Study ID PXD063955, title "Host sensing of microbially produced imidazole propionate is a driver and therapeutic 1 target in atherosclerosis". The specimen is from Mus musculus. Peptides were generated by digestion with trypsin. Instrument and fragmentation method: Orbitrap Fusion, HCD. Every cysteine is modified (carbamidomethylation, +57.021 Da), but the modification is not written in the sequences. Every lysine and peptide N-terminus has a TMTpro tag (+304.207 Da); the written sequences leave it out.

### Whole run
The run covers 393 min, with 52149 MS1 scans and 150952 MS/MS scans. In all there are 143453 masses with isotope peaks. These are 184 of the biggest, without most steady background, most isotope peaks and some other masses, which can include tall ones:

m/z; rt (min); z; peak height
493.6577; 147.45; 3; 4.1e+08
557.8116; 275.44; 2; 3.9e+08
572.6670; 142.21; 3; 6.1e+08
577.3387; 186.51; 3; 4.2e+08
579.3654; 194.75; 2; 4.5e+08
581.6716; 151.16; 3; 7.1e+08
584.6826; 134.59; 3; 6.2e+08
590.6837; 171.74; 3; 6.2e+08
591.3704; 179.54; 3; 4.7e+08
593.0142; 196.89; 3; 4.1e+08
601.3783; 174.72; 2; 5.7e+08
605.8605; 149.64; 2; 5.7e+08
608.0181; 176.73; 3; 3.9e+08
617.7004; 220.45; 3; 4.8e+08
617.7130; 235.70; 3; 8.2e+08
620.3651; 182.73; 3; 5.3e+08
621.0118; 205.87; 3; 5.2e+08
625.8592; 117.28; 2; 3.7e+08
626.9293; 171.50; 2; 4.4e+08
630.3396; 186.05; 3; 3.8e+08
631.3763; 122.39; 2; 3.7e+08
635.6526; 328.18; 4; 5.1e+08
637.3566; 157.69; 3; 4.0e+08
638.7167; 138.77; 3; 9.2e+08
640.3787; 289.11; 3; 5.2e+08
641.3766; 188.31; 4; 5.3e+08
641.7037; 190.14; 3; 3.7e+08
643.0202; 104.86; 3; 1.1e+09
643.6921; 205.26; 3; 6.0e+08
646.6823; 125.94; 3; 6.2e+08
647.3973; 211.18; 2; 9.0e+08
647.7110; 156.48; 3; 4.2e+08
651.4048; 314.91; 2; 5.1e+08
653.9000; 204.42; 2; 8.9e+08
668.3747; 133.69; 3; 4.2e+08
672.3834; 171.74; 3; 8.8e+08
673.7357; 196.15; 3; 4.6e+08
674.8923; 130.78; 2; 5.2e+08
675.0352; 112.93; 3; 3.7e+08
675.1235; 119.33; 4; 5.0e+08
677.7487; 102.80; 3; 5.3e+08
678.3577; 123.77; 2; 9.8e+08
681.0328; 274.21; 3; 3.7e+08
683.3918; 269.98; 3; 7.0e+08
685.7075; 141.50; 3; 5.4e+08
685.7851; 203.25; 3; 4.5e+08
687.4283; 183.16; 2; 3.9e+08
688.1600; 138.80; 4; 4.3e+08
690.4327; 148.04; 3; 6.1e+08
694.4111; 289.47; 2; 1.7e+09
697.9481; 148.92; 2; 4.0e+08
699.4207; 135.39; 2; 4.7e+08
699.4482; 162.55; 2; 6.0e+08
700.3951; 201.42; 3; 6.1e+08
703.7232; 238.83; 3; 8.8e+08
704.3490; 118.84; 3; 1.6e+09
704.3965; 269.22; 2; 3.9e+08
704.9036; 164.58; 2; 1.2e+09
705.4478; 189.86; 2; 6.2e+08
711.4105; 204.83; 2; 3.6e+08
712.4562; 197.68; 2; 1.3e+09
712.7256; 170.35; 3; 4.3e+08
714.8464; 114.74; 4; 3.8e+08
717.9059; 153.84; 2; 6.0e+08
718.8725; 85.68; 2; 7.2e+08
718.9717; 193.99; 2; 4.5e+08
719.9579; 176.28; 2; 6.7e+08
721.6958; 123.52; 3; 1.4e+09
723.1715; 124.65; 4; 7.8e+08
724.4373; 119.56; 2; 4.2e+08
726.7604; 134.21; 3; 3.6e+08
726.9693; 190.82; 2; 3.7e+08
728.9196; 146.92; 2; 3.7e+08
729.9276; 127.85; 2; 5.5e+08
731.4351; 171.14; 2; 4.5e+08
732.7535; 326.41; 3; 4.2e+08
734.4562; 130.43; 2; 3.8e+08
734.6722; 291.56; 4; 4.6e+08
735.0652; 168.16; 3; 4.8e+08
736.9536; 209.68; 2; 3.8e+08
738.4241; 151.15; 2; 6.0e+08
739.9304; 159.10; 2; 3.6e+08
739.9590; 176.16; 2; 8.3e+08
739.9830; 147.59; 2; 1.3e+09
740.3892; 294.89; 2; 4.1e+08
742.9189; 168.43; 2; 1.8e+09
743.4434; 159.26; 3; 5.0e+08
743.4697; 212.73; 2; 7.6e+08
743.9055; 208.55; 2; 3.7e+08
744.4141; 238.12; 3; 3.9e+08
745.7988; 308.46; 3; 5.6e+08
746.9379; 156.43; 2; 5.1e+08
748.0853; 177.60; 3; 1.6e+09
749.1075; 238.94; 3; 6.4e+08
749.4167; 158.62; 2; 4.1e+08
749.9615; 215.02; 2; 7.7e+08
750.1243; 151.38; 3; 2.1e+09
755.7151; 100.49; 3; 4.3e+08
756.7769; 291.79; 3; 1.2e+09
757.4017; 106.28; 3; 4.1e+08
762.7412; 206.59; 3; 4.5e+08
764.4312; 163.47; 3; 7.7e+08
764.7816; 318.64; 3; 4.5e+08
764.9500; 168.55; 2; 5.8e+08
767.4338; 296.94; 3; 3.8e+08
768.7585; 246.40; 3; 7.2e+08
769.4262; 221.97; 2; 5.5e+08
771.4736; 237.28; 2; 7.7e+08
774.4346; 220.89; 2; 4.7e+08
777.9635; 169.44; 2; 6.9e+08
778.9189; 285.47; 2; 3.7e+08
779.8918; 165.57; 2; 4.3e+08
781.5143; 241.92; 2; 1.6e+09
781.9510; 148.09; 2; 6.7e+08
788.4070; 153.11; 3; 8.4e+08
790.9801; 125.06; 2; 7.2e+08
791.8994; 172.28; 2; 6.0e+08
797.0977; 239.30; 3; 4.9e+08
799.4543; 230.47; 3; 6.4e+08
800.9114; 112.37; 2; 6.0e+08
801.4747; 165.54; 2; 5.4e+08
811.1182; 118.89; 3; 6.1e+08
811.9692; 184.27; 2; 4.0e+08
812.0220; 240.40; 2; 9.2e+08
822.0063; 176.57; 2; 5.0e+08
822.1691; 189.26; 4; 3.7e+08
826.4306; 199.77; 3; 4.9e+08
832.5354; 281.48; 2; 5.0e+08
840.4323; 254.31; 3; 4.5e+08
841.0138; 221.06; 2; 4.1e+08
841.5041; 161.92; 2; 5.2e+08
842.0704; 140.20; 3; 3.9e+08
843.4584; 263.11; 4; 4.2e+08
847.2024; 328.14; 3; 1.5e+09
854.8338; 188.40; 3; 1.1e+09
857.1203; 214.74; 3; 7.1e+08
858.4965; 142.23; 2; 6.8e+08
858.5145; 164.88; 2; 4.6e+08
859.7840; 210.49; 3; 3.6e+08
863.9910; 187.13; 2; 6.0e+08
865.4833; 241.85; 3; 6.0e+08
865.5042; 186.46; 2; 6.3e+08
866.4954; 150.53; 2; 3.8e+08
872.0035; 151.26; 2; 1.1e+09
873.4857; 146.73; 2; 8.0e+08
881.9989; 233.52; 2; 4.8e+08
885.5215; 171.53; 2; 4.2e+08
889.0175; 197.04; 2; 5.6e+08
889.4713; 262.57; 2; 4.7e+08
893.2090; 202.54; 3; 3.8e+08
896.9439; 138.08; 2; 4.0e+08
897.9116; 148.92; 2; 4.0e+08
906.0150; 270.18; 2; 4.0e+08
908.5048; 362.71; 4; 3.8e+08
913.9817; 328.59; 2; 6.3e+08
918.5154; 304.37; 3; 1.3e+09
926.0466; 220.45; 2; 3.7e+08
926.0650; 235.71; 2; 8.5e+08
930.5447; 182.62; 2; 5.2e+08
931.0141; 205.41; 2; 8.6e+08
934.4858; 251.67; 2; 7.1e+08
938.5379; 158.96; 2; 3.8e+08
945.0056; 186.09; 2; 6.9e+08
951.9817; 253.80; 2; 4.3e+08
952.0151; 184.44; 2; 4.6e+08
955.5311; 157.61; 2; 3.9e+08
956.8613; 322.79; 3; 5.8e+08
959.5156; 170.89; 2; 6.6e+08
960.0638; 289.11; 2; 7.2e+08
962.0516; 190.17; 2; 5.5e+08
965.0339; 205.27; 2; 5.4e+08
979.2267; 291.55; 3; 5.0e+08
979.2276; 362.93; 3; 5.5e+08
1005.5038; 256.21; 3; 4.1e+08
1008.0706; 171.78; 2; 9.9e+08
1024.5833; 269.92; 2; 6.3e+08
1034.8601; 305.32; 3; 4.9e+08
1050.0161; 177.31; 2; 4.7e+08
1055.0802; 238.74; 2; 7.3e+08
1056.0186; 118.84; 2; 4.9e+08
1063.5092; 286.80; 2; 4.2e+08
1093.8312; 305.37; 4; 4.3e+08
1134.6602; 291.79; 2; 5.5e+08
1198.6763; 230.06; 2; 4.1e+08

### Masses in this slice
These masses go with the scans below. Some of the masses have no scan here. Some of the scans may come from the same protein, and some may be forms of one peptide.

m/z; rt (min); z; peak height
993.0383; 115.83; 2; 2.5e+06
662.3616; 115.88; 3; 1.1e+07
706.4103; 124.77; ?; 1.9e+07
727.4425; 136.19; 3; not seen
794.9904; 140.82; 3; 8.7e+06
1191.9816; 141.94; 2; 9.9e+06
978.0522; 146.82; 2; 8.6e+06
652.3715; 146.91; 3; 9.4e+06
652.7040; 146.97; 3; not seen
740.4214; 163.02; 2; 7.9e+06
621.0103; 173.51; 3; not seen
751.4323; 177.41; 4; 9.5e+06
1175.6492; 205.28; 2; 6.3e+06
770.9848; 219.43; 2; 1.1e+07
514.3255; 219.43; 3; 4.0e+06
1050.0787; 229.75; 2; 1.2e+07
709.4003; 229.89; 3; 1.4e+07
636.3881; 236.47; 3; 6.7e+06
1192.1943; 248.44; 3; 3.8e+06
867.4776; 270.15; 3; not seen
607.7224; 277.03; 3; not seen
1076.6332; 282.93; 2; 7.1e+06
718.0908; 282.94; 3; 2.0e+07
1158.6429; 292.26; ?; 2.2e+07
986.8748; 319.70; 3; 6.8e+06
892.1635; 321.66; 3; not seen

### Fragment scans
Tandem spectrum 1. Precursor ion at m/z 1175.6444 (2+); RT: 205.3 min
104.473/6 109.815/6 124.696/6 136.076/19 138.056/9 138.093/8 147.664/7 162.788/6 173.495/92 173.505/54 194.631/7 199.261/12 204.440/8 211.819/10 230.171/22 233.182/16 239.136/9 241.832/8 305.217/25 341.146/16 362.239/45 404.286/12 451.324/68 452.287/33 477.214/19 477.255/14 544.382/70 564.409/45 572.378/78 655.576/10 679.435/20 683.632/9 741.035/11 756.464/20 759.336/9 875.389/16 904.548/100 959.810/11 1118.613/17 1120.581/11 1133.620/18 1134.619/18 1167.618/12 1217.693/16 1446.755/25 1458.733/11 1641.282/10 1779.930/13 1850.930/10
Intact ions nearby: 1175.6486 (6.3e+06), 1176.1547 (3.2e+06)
Possible identities:
1. GPLPSGFSAVNDPQDIK (90%)
Fragment matches: 305.22 intact tag, 341.15 internal DPQ, 362.24 b1, 451.32 y1, 544.38 a3, 564.41 y2, 572.38 b3, 679.44 y3, 756.46 b5, 904.55 y5, 1133.62 y7, 1134.62 y7 M+1, 1217.69 b10, 1446.76 b12

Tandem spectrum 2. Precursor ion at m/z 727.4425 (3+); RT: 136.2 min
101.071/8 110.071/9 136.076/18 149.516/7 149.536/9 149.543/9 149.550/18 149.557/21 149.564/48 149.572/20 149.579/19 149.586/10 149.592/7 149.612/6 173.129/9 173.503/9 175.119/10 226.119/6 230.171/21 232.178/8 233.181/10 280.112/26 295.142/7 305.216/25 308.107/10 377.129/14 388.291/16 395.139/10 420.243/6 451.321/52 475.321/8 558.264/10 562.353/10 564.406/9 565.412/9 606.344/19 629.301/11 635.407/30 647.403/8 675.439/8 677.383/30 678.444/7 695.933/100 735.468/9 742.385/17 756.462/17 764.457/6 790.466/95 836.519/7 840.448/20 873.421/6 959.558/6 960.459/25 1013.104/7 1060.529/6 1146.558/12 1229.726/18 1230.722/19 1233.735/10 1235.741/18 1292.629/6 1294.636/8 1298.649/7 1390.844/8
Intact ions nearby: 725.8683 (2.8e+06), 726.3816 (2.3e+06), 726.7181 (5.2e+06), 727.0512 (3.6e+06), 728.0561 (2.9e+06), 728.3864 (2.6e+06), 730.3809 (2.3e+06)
Possible identities:
1. GLSLDPPKEPSK (99%)
Fragment matches: 305.22 intact tag, 451.32 y1, 475.32 b2, 562.35 b3, 635.41 y3, 647.40 y6^2, 675.44 b4, 695.93 y7^2, 756.46 internal PPKE, 764.46 y4, 790.47 b5

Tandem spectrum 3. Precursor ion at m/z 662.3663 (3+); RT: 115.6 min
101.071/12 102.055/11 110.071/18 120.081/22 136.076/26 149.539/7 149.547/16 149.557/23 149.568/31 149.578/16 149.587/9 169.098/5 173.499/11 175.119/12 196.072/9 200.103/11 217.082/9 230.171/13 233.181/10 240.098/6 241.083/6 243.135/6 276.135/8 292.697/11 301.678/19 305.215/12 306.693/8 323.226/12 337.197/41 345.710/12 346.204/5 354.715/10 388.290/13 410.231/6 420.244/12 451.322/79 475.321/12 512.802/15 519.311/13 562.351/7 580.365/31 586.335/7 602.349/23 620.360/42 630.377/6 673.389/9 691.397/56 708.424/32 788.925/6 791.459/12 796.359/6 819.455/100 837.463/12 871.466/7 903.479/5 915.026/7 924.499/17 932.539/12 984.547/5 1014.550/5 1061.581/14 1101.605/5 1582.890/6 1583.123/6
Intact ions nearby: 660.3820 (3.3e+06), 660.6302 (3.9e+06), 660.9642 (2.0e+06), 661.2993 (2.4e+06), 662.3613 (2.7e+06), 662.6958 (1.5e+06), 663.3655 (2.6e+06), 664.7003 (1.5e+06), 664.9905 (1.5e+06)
Possible identities:
1. DVTAQLESEQEK (90%)
Fragment matches: 101.07 Q immonium, 102.06 E immonium, 200.10 internal AQ, 217.08 internal ES, 243.14 internal LE, 305.22 intact tag, 345.71 y3-H2O^2, 346.20 y3-NH3^2, 354.72 y3^2, 410.23 y4-H2O^2, 420.24 b1, 451.32 y1, 519.31 b2, 562.35 y2-H2O, 580.37 y2, 602.35 b3-H2O, 620.36 b3, 673.39 b4-H2O, 691.40 b4, 708.42 y3, 791.46 a5, 819.46 b5, 837.46 y4, 924.50 y5, 932.54 b6, 1061.58 b7

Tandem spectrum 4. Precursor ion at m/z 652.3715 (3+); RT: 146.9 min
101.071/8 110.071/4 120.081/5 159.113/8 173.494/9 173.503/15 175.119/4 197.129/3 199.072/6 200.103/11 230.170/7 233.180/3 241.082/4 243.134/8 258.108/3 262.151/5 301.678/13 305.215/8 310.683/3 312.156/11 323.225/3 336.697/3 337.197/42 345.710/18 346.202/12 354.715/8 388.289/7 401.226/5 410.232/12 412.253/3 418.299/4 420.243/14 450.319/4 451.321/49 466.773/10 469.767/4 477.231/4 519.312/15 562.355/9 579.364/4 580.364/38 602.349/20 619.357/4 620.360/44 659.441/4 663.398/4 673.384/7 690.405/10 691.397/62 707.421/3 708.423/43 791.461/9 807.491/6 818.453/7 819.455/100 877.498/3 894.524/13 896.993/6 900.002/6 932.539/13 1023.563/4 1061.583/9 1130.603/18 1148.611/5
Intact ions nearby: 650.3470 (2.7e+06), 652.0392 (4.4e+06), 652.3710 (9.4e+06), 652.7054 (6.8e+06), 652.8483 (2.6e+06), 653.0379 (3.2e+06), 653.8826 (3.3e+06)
Possible identities:
1. DVTAQLESVQEK (99%)
Fragment matches: 101.07 Q immonium, 200.10 internal AQ, 243.13 internal LE, 258.11 internal QE, 305.22 intact tag, 345.71 y3-H2O^2, 346.20 y3-NH3^2, 354.72 y3^2, 420.24 b1, 451.32 y1, 519.31 b2, 562.36 y2-H2O, 580.36 y2, 602.35 b3-H2O, 620.36 b3, 663.40 a4, 673.38 b4-H2O, 691.40 b4, 708.42 y3, 791.46 a5, 807.49 y4, 819.46 b5, 877.50 y5-NH3, 894.52 y5, 932.54 b6, 1023.56 y6, 1061.58 b7, 1130.60 b8-H2O, 1148.61 b8

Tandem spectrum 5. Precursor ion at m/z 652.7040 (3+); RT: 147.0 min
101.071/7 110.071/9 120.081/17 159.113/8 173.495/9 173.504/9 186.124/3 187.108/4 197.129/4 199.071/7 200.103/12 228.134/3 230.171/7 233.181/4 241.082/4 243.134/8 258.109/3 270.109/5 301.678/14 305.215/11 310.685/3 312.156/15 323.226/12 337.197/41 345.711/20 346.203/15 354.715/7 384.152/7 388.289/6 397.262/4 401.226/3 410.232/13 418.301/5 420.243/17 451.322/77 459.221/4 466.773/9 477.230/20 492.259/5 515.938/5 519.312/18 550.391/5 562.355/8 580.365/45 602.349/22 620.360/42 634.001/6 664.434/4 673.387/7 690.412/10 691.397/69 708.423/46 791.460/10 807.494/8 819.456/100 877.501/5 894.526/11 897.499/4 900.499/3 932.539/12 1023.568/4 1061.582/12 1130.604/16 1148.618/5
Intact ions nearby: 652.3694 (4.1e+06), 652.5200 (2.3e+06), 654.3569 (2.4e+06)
Possible identities:
1. DVTAQLESVQEK isolated at M+1 (99%)
Fragment matches: 101.07 Q immonium, 159.11 internal SV-CO, 187.11 internal SV, 200.10 internal AQ, 228.13 internal VQ, 243.13 internal LE, 258.11 internal QE, 305.22 intact tag, 345.71 y3-H2O^2, 346.20 y3-NH3^2, 354.72 y3^2, 420.24 b1, 451.32 y1, 519.31 b2, 562.36 y2-H2O, 580.37 y2, 602.35 b3-H2O, 620.36 b3, 673.39 b4-H2O, 690.41 y3-H2O, 691.40 b4, 708.42 y3, 791.46 a5, 807.49 y4, 819.46 b5, 877.50 y5-NH3, 894.53 y5, 932.54 b6, 1023.57 y6, 1061.58 b7, 1130.60 b8-H2O, 1148.62 b8

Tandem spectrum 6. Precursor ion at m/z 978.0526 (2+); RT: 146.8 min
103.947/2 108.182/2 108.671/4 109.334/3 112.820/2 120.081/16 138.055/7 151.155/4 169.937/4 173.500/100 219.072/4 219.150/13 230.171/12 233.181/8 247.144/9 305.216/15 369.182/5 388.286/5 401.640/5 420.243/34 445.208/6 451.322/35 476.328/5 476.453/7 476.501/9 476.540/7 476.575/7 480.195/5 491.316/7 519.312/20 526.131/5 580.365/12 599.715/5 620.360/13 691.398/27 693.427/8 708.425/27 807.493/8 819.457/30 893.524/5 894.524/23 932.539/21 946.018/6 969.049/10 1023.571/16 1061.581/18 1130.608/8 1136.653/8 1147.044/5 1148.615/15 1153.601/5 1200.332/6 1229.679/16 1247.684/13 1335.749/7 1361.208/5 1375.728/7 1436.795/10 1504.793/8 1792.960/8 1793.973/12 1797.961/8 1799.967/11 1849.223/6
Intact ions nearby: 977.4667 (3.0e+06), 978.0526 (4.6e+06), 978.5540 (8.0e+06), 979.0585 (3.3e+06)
Same neutral mass as scan 4, at another charge and at about the same time. The peaks in common include that scan's b7, b8, y1, y2, y3, y4, y5 and y6.
Possible identities:
1. DVTAQLESVQEK (99%)
Fragment matches: 305.22 intact tag, 420.24 b1, 451.32 y1, 491.32 a2, 519.31 b2, 580.37 y2, 620.36 b3, 691.40 b4, 708.43 y3, 807.49 y4, 819.46 b5, 894.52 y5, 932.54 b6, 969.05 parent-H2O^2, 1023.57 y6, 1061.58 b7, 1130.61 b8-H2O, 1136.65 y7, 1148.62 b8, 1229.68 b9-H2O, 1247.68 b9, 1335.75 y9, 1436.80 y10, 1504.79 b11

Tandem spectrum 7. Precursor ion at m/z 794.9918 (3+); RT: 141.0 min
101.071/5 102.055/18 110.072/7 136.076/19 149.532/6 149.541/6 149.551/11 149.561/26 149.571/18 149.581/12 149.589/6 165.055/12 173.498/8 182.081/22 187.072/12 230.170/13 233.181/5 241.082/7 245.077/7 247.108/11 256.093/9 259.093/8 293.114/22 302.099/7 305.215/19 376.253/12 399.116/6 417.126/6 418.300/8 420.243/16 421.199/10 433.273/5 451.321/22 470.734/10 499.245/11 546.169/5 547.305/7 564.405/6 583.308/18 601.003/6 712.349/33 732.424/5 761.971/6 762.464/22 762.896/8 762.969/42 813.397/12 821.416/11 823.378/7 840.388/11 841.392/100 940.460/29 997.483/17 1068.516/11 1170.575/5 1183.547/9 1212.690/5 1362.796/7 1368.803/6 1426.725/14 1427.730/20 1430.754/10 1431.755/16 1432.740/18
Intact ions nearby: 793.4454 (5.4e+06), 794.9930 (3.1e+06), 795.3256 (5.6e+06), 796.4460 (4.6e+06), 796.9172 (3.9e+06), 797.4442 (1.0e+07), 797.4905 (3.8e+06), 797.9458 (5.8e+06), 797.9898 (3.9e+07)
Possible identities:
1. DYEEVGADSAEGDDEGEEY (99%)
Fragment matches: 102.06 E immonium, 136.08 Y immonium, 182.08 y1, 293.11 y2-H2O, 302.10 internal EGD, 305.22 intact tag, 417.13 internal EGDD, 420.24 b1, 583.31 b2, 712.35 b3, 813.40 a4, 823.38 b4-H2O, 841.39 b4, 940.46 b5, 997.48 b6, 1068.52 b7, 1183.55 b8

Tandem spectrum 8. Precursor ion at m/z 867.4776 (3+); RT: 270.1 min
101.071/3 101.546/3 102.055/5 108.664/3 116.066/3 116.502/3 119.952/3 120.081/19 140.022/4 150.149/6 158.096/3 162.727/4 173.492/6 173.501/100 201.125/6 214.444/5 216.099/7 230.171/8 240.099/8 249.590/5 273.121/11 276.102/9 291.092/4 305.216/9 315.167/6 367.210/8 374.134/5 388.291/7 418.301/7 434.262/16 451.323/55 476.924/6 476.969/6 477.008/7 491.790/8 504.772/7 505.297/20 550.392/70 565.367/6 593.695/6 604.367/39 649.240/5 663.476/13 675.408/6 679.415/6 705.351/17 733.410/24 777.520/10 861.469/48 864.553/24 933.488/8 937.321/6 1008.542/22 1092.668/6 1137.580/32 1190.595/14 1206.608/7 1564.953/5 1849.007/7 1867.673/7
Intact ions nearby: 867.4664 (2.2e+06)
Possible identities:
1. EAVEQFESQGVDLSNIVK (99%)
Fragment matches: 101.07 Q immonium, 102.06 E immonium, 120.08 F immonium, 201.13 internal LS, 216.10 internal SQ, 273.12 internal SQG, 305.22 intact tag, 315.17 internal LSN, 434.26 b1, 451.32 y1, 505.30 b2, 550.39 y2, 604.37 b3, 663.48 y3, 733.41 b4, 777.52 y4, 861.47 b5, 864.55 y5, 1008.54 b6, 1092.67 y7, 1137.58 b7, 1206.61 b8-H2O

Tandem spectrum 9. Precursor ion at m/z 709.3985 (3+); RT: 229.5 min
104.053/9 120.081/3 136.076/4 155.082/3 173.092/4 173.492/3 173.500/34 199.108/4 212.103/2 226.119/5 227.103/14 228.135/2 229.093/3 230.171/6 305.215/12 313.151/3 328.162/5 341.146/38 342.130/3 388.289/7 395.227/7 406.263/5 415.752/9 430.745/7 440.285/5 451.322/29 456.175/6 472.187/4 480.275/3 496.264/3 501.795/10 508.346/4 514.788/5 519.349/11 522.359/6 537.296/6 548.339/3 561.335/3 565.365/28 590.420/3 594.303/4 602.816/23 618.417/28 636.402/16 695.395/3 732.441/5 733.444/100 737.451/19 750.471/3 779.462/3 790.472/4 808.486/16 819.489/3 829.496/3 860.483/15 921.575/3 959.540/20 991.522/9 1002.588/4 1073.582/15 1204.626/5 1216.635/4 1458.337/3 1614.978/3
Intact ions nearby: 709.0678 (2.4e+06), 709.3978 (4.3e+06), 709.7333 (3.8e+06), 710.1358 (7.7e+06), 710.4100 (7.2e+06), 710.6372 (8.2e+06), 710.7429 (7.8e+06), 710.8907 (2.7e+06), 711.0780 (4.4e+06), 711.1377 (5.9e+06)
Possible identities:
1. QQIDAMVGSLAGEAK (90%)
Fragment matches: 104.05 M immonium, 305.22 intact tag, 451.32 y1, 522.36 y2, 561.34 b2, 779.46 y5, 860.48 b5, 991.52 b6, 1216.64 b9-H2O
Likely interfering peptide: TLVDPENMLATANK (3+, m/z 709.07): 519.35 b2, 565.37 y2, 618.42 b3, 636.40 y3, 733.44 b4, 737.45 y4, 808.49 y5, 921.58 y6, 959.54 b6, 1073.58 b7, 1204.63 b8

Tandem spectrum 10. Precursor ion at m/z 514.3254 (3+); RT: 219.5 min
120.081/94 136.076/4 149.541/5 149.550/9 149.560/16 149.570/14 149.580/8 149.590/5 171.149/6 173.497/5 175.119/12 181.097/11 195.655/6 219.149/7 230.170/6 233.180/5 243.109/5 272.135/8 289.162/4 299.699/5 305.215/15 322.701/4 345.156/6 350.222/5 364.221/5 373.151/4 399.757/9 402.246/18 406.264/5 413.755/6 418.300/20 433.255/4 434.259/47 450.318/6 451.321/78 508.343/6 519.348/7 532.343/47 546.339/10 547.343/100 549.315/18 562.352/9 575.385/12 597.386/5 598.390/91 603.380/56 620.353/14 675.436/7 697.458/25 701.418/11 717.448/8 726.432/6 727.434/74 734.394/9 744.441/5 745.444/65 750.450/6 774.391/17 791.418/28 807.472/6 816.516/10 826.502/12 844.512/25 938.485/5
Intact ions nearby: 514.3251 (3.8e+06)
Possible identities:
1. ELPTVVFK (99%)
Fragment matches: 120.08 F immonium, 299.70 y2^2, 305.22 intact tag, 406.26 a1, 434.26 b1, 451.32 y1, 519.35 a2, 547.34 b2, 598.39 y2, 697.46 y3, 717.45 a4, 727.43 b4-H2O, 745.44 b4, 816.52 a5, 826.50 b5-H2O, 844.51 b5

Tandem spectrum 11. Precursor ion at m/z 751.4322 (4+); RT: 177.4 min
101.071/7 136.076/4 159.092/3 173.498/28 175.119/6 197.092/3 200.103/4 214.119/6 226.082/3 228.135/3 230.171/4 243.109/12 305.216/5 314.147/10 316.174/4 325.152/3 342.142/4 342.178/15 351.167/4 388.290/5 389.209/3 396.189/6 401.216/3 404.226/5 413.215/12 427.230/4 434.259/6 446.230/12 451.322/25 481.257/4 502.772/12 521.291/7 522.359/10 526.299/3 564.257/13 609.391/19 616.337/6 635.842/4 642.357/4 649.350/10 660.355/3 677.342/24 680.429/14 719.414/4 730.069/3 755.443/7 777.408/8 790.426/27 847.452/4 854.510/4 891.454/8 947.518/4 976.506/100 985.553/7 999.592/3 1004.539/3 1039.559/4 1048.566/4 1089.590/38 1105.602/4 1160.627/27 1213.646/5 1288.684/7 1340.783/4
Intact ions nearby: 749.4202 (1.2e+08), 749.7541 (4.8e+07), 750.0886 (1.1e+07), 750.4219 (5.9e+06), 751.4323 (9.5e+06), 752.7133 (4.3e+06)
Possible identities:
1. ESQQNLNIDKDTTLLASAK isolated at M+1 (99%)
Fragment matches: 101.07 Q immonium, 305.22 intact tag, 342.18 internal NLN, 434.26 b1, 451.32 y1, 521.29 b2, 522.36 y2, 609.39 y3, 649.35 b3, 680.43 y4, 777.41 b4, 891.45 b5, 947.52 b11^2, 999.59 y13^2, 1004.54 b6, 1039.56 b13-H2O^2, 1048.57 b13^2, 1213.65 b8-H2O

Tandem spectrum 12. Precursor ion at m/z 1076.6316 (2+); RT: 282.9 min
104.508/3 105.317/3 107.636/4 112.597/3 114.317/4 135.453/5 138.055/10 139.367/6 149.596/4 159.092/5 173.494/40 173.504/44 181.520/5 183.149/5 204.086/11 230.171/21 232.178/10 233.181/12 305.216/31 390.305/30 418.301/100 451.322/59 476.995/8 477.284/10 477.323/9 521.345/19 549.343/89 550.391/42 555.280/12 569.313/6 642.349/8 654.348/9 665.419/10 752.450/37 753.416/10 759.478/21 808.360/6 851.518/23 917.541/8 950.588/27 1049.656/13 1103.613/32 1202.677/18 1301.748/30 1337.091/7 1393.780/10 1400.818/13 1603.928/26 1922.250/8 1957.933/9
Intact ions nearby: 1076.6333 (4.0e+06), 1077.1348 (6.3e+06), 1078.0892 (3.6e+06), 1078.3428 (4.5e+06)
Possible identities:
1. LMPLGTADVVVSDVK (99%)
Fragment matches: 305.22 intact tag, 390.31 a1, 418.30 b1, 451.32 y1, 521.35 a2, 549.34 b2, 550.39 y2, 555.28 internal PLGTAD, 665.42 y3, 752.45 y4, 759.48 b4, 851.52 y5, 917.54 b6, 950.59 y6, 1049.66 y7, 1103.61 b8, 1202.68 b9, 1301.75 b10, 1393.78 y11, 1400.82 b11, 1603.93 y13

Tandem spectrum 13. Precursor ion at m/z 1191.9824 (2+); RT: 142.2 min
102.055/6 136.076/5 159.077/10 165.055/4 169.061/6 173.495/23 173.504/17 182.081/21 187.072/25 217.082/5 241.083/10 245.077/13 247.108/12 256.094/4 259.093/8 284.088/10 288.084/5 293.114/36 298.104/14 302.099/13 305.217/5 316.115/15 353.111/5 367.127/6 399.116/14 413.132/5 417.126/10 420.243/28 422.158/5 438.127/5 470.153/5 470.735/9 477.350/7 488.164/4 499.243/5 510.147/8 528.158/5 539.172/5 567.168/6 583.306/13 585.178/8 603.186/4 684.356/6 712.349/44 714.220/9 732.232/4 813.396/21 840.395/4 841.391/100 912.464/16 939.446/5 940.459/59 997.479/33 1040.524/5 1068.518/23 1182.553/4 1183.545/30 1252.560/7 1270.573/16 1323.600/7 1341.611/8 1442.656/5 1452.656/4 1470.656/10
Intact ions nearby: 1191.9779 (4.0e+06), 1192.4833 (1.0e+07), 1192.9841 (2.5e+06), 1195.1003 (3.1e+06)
The same neutral mass as scan 7, in a different charge state. Shared peaks include scan 7's b2, b3, b4, b5, b6, b7, b8 and y1.
Possible identities:
1. DYEEVGADSAEGDDEGEEY (99%)
Fragment matches: 102.06 E immonium, 136.08 Y immonium, 159.08 internal SA, 182.08 y1, 187.07 internal AD, 217.08 internal DE-CO, 241.08 internal EE-H2O, 245.08 internal DE, 259.09 internal EE, 284.09 internal EGD-H2O, 288.08 internal GDD, 293.11 y2-H2O, 298.10 internal EGE-H2O, 302.10 internal EGD, 305.22 intact tag, 316.12 internal EGE, 417.13 internal EGDD, 420.24 b1, 422.16 y3-H2O, 583.31 b2, 684.36 a3, 712.35 b3, 813.40 a4, 841.39 b4, 912.46 a5, 940.46 b5, 997.48 b6, 1040.52 a7, 1068.52 b7, 1183.55 b8, 1252.56 b9-H2O, 1270.57 b9, 1323.60 b10-H2O, 1341.61 b10, 1442.66 a11, 1452.66 b11-H2O, 1470.66 b11

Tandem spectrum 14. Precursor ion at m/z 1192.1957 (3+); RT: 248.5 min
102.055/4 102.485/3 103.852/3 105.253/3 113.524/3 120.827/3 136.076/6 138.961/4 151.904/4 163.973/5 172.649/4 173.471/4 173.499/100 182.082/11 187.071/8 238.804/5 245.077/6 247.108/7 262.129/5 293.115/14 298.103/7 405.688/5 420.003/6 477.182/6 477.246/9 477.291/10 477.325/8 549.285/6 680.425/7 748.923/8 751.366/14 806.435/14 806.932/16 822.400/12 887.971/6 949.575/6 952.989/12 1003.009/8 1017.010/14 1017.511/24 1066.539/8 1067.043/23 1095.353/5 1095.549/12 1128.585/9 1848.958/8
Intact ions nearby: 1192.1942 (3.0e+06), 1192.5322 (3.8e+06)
Possible identities:
1. EDMAALEKDYEEVGADSAEGDDEGEEY (90%)
Fragment matches: 102.06 E immonium, 136.08 Y immonium, 182.08 y1, 293.12 y2-H2O, 549.29 b2, 748.92 b8^2, 751.37 b4, 806.44 b9^2, 806.93 b9^2 M+1, 822.40 b5, 887.97 b10^2, 1017.01 b12^2, 1017.51 b12^2 M+1, 1066.54 b13^2

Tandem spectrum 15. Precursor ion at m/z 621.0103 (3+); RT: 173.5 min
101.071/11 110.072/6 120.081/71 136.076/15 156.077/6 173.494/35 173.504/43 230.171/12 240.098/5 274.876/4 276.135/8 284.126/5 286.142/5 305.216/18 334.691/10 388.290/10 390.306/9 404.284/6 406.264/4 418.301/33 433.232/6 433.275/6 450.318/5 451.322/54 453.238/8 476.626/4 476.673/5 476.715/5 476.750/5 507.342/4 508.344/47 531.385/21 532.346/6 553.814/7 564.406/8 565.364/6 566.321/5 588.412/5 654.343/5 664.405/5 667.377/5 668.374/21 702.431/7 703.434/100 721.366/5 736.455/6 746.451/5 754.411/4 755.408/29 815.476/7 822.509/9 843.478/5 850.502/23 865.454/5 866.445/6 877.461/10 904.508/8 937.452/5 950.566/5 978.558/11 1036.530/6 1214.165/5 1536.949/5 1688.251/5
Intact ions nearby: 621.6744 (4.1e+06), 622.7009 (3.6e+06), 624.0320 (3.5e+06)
Possible identities:
1. LLGDFQQSCGK (99%)
Fragment matches: 101.07 Q immonium, 120.08 F immonium, 276.14 internal FQ, 286.14 internal LGD, 305.22 intact tag, 334.69 y3^2, 390.31 a1, 418.30 b1, 433.23 y5-H2O^2, 451.32 y1, 508.34 y2, 531.39 b2, 588.41 b3, 668.37 y3, 703.43 b4, 755.41 y4, 822.51 a5, 850.50 b5, 865.45 y5-H2O, 866.45 y5-NH3, 950.57 a6, 978.56 b6

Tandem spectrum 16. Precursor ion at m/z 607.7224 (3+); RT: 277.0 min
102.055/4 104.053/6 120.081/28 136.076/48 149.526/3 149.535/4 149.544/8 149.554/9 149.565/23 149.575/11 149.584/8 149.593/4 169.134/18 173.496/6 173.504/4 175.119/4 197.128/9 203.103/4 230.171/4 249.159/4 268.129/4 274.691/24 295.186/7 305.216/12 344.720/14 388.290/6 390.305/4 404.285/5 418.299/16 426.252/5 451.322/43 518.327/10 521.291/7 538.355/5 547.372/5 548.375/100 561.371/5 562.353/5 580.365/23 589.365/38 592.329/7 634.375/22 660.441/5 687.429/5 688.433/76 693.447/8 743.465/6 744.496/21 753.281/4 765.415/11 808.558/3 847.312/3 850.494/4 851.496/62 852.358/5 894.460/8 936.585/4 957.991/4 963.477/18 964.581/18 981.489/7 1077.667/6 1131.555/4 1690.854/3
Possible identities:
1. VNAVYLLPVPK (99%)
Fragment matches: 136.08 Y immonium, 169.13 internal PV-CO, 197.13 internal PV, 274.69 y2^2, 305.22 intact tag, 404.29 b1, 451.32 y1, 518.33 b2, 548.38 y2, 561.37 a3, 589.37 b3, 660.44 a4, 688.43 b4, 744.50 y4, 851.50 b5, 936.59 a6, 964.58 b6, 1077.67 b7

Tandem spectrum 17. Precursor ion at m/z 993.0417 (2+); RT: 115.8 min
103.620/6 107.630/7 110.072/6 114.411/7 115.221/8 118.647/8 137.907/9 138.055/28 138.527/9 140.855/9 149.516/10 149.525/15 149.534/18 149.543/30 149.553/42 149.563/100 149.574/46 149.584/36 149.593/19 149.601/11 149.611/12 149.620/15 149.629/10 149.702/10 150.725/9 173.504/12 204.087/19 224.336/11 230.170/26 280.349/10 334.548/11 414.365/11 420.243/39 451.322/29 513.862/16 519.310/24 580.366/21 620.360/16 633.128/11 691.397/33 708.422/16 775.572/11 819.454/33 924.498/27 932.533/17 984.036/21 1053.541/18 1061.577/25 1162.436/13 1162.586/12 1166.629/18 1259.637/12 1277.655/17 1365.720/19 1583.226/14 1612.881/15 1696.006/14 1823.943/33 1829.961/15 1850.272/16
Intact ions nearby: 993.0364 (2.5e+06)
The same neutral mass as scan 3, in a different charge state and at about the same time. Recurring here: scan 3's b4, b5, b6, b7, y1, y2, y3 and y5.
Possible identities:
1. DVTAQLESEQEK (99%)
Fragment matches: 420.24 b1, 451.32 y1, 519.31 b2, 580.37 y2, 620.36 b3, 691.40 b4, 708.42 y3, 819.45 b5, 924.50 y5, 932.53 b6, 984.04 parent-H2O^2, 1053.54 y6, 1061.58 b7, 1166.63 y7, 1259.64 b9-H2O, 1277.66 b9, 1365.72 y9

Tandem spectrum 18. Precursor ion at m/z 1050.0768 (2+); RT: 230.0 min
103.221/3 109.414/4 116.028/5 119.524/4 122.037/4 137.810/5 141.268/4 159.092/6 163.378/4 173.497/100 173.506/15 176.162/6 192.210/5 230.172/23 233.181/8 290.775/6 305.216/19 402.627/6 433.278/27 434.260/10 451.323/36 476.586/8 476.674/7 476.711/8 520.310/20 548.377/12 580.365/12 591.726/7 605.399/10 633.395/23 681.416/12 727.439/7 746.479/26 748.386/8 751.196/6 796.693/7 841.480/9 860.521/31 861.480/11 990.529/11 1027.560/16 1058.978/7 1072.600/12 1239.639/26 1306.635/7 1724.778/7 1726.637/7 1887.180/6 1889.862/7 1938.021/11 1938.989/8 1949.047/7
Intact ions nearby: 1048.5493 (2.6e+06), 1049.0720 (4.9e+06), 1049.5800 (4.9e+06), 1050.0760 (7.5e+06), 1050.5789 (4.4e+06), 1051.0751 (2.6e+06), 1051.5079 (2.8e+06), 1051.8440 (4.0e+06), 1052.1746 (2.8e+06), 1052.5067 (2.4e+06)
Possible identities:
1. QSIINPDWNFEK (99%)
Fragment matches: 159.09 W immonium, 305.22 intact tag, 433.28 b1, 451.32 y1, 520.31 b2, 580.37 y2, 605.40 a3, 633.40 b3, 727.44 y3, 746.48 b4, 841.48 y4, 860.52 b5, 1027.56 y5, 1072.60 b7, 1239.64 y7

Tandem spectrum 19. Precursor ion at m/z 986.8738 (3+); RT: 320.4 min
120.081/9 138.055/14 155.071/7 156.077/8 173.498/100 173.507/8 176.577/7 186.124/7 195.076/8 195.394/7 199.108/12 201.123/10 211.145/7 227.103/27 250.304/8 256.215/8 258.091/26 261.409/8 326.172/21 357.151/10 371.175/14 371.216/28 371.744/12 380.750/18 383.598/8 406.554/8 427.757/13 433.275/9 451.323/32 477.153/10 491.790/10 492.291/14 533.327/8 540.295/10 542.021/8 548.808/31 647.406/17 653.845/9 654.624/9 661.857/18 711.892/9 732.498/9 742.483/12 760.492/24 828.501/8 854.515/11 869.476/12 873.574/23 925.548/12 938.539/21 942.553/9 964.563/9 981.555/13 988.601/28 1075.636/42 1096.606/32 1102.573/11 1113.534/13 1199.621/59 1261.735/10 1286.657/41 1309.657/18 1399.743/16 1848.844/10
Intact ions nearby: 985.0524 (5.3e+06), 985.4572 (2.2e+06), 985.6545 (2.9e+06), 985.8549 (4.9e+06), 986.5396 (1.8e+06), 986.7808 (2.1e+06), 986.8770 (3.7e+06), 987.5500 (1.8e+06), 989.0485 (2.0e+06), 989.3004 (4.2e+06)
Possible identities:
1. QITIIDSPCLIISPCNSPTALALR isolated at M+1 (99%)
Fragment matches: 371.18 internal PCL, 433.28 b1, 647.41 b3, 732.50 a4, 742.48 b4-H2O, 760.49 b4, 828.50 y8, 873.57 b5, 988.60 b6, 1075.64 b7, 1102.57 y10, 1199.62 y11, 1286.66 y12, 1399.74 y13

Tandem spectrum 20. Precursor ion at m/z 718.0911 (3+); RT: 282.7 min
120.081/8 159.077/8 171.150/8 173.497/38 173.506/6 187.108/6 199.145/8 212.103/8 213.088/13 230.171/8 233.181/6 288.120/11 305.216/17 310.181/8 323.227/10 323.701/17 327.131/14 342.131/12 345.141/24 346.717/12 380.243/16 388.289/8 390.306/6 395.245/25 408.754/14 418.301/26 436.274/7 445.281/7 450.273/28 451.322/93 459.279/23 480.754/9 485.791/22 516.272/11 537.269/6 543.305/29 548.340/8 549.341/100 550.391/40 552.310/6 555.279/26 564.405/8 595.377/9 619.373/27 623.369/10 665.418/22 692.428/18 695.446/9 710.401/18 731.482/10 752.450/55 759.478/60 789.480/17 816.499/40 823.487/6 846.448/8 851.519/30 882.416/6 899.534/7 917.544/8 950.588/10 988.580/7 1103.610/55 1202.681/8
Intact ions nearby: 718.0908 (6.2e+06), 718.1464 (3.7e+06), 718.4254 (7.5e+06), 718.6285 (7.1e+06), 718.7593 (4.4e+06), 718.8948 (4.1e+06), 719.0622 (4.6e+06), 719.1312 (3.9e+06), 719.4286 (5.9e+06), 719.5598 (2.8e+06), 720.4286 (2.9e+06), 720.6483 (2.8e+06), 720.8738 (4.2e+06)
The same neutral mass as scan 12, at another charge and at about the same time. The peaks in common include that scan's b8, b9, y1, y2, y3, y4, y5 and y6.
Possible identities:
1. LMPLGTADVVVSDVK (99%)
Fragment matches: 159.08 internal GT, 171.15 internal VV-CO, 187.11 internal VS, 199.15 internal VV, 288.12 internal TAD, 305.22 intact tag, 345.14 internal GTAD, 390.31 a1, 418.30 b1, 451.32 y1, 549.34 b2, 550.39 y2, 555.28 internal PLGTAD, 665.42 y3, 731.48 a4, 752.45 y4, 759.48 b4, 816.50 b5, 851.52 y5, 899.53 b6-H2O, 917.54 b6, 950.59 y6, 988.58 b7, 1103.61 b8, 1202.68 b9
Likely interfering peptide: SINPDEAVAYGAAVQAAILSGDK (4+, m/z 717.90): 619.37 b3, 623.37 y3, 710.40 y4, 823.49 y5

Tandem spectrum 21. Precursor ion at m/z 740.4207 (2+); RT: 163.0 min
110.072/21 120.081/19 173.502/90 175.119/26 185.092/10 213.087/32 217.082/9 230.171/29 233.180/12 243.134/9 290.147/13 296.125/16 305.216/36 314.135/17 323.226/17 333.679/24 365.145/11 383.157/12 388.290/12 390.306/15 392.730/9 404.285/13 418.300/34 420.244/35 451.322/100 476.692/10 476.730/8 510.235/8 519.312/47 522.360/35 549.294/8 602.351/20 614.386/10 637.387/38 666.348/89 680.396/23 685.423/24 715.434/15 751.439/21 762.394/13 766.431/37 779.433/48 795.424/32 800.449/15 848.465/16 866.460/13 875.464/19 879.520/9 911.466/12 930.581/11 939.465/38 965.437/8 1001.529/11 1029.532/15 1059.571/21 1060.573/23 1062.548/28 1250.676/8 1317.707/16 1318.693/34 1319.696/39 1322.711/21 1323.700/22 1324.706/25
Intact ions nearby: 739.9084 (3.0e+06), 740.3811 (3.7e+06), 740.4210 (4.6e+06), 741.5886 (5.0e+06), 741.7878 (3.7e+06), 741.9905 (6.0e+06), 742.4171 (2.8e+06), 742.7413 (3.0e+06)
Possible identities:
1. IFDDAYK (99%)
Fragment matches: 120.08 F immonium, 305.22 intact tag, 390.31 a1, 418.30 b1, 451.32 y1, 614.39 y2, 680.40 b3, 685.42 y3, 795.42 b4, 800.45 y4, 866.46 b5, 1001.53 a6, 1029.53 b6, 1062.55 y6
Likely interfering peptide: DVM[Oxidation]ICPDTSLEDAK (3+, m/z 740.05): 519.31 b2, 522.36 y2, 637.39 y3, 666.35 b3, 766.43 y4, 779.43 b4, 879.52 y5, 939.47 b5

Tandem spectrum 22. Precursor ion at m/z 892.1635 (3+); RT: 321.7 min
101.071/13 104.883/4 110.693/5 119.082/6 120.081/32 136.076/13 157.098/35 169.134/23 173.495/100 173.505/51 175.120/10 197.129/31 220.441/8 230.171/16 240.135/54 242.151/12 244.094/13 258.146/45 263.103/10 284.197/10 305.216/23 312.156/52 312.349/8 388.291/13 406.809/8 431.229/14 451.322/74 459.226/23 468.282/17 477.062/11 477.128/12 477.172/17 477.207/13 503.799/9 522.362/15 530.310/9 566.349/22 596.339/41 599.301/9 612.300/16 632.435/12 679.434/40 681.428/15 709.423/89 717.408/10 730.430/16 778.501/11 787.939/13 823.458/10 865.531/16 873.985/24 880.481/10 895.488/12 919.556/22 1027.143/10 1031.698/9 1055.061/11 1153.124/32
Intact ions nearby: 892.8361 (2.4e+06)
Possible identities:
1. YQIPLSADQLFTQSVLDK (90%)
Fragment matches: 101.07 Q immonium, 120.08 F immonium, 136.08 Y immonium, 305.22 intact tag, 451.32 y1, 468.28 b1, 566.35 y2, 596.34 b2, 612.30 internal PLSADQ, 679.43 y3, 681.43 a3, 709.42 b3, 778.50 y4, 865.53 y5, 919.56 b5

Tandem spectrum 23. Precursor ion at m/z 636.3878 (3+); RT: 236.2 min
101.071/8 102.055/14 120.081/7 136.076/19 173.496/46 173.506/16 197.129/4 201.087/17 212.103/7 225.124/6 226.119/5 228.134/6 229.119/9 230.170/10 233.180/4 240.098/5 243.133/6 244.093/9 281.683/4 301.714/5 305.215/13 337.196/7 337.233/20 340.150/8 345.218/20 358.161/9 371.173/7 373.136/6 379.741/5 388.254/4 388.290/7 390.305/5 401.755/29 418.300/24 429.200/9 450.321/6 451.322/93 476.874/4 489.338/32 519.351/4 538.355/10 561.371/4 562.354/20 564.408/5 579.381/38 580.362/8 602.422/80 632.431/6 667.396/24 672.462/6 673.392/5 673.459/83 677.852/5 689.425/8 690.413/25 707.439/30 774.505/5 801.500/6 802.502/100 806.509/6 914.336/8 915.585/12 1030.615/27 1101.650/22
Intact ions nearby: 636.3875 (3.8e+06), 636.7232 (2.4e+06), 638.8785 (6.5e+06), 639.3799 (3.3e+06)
Possible identities:
1. LALAELDAVQQK (99%)
Fragment matches: 101.07 Q immonium, 102.06 E immonium, 201.09 internal AE, 225.12 internal EL-H2O, 228.13 internal VQ, 229.12 internal LD, 243.13 internal EL, 281.68 y2-NH3^2, 305.22 intact tag, 340.15 internal ELD-H2O, 358.16 internal ELD, 390.31 a1, 418.30 b1, 429.20 internal AELD, 451.32 y1, 489.34 b2, 561.37 y2-H2O, 562.35 y2-NH3, 579.38 y2, 602.42 b3, 673.46 b4, 689.43 y3-H2O, 690.41 y3-NH3, 707.44 y3, 774.51 a5, 802.50 b5, 806.51 y4, 915.59 b6, 1030.62 b7, 1101.65 b8

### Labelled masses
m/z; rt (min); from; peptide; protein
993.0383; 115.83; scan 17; DVTAQLESEQEK; Hmmr
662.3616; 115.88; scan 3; DVTAQLESEQEK; Hmmr
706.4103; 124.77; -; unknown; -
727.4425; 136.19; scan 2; GLSLDPPKEPSK; Mvb12a
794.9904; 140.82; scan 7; DYEEVGADSAEGDDEGEEY; Tuba1c
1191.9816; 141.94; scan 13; DYEEVGADSAEGDDEGEEY; Tuba1c
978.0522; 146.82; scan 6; DVTAQLESVQEK; Hmmr
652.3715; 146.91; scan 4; DVTAQLESVQEK; Hmmr
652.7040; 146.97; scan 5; DVTAQLESVQEK isolated at M+1; Hmmr
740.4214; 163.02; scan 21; IFDDAYK; Nsf
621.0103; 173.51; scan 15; LLGDFQQSCGK; Gnl3
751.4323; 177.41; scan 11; ESQQNLNIDKDTTLLASAK isolated at M+1; Hmmr
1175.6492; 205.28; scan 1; GPLPSGFSAVNDPQDIK; Mvb12a
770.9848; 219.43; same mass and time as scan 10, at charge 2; ELPTVVFK; Gnl3
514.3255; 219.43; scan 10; ELPTVVFK; Gnl3
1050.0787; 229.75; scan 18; QSIINPDWNFEK; Nsf
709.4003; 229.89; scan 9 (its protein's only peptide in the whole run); QQIDAMVGSLAGEAK; Taf5 (rests on one peptide)
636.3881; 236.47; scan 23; LALAELDAVQQK; Hmmr
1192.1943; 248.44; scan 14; EDMAALEKDYEEVGADSAEGDDEGEEY; Tuba1c
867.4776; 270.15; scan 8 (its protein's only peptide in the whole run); EAVEQFESQGVDLSNIVK; Armc6 (rests on one peptide)
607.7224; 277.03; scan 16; VNAVYLLPVPK; Helz
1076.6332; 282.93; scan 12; LMPLGTADVVVSDVK; Mvb12a
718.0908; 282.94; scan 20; LMPLGTADVVVSDVK; Mvb12a
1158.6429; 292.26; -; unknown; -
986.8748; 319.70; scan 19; QITIIDSPCLIISPCNSPTALALR isolated at M+1; Gnl3
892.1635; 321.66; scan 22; YQIPLSADQLFTQSVLDK; Helz

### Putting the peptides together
- Scans 1, 2, 12 and 20: 3 peptides of Multivesicular body subunit 12A (Mvb12a, Q78HU3). These scans cover residues 78-94, 107-121 and 166-177 of its 271 residues.
- Scans 3, 4, 5, 6, 11, 17 and 23: 4 peptides of Hyaluronan mediated motility receptor (Hmmr, Q00547). These scans cover residues 49-67, 380-391, 454-465 and 475-486 of its 794 residues.
- Scans 7, 13 and 14: 2 peptides of Tubulin alpha-1C chain (Tuba1c, P68373). These scans cover residues 423-449 of its 449 residues.
- Scans 10, 15 and 19: 3 peptides of Guanine nucleotide-binding protein-like 3 (Gnl3, Q8CI11). These scans cover residues 196-203, 238-248 and 295-318 of its 538 residues.
- Scans 16 and 22: 2 peptides of Probable helicase with zinc finger domain (Helz, Q6DFV5). These scans cover residues 432-449 and 531-541 of its 1964 residues.
- Scans 18 and 21: 2 peptides of Vesicle-fusing ATPase (Nsf, P46460). These scans cover residues 206-217 and 588-594 of its 744 residues.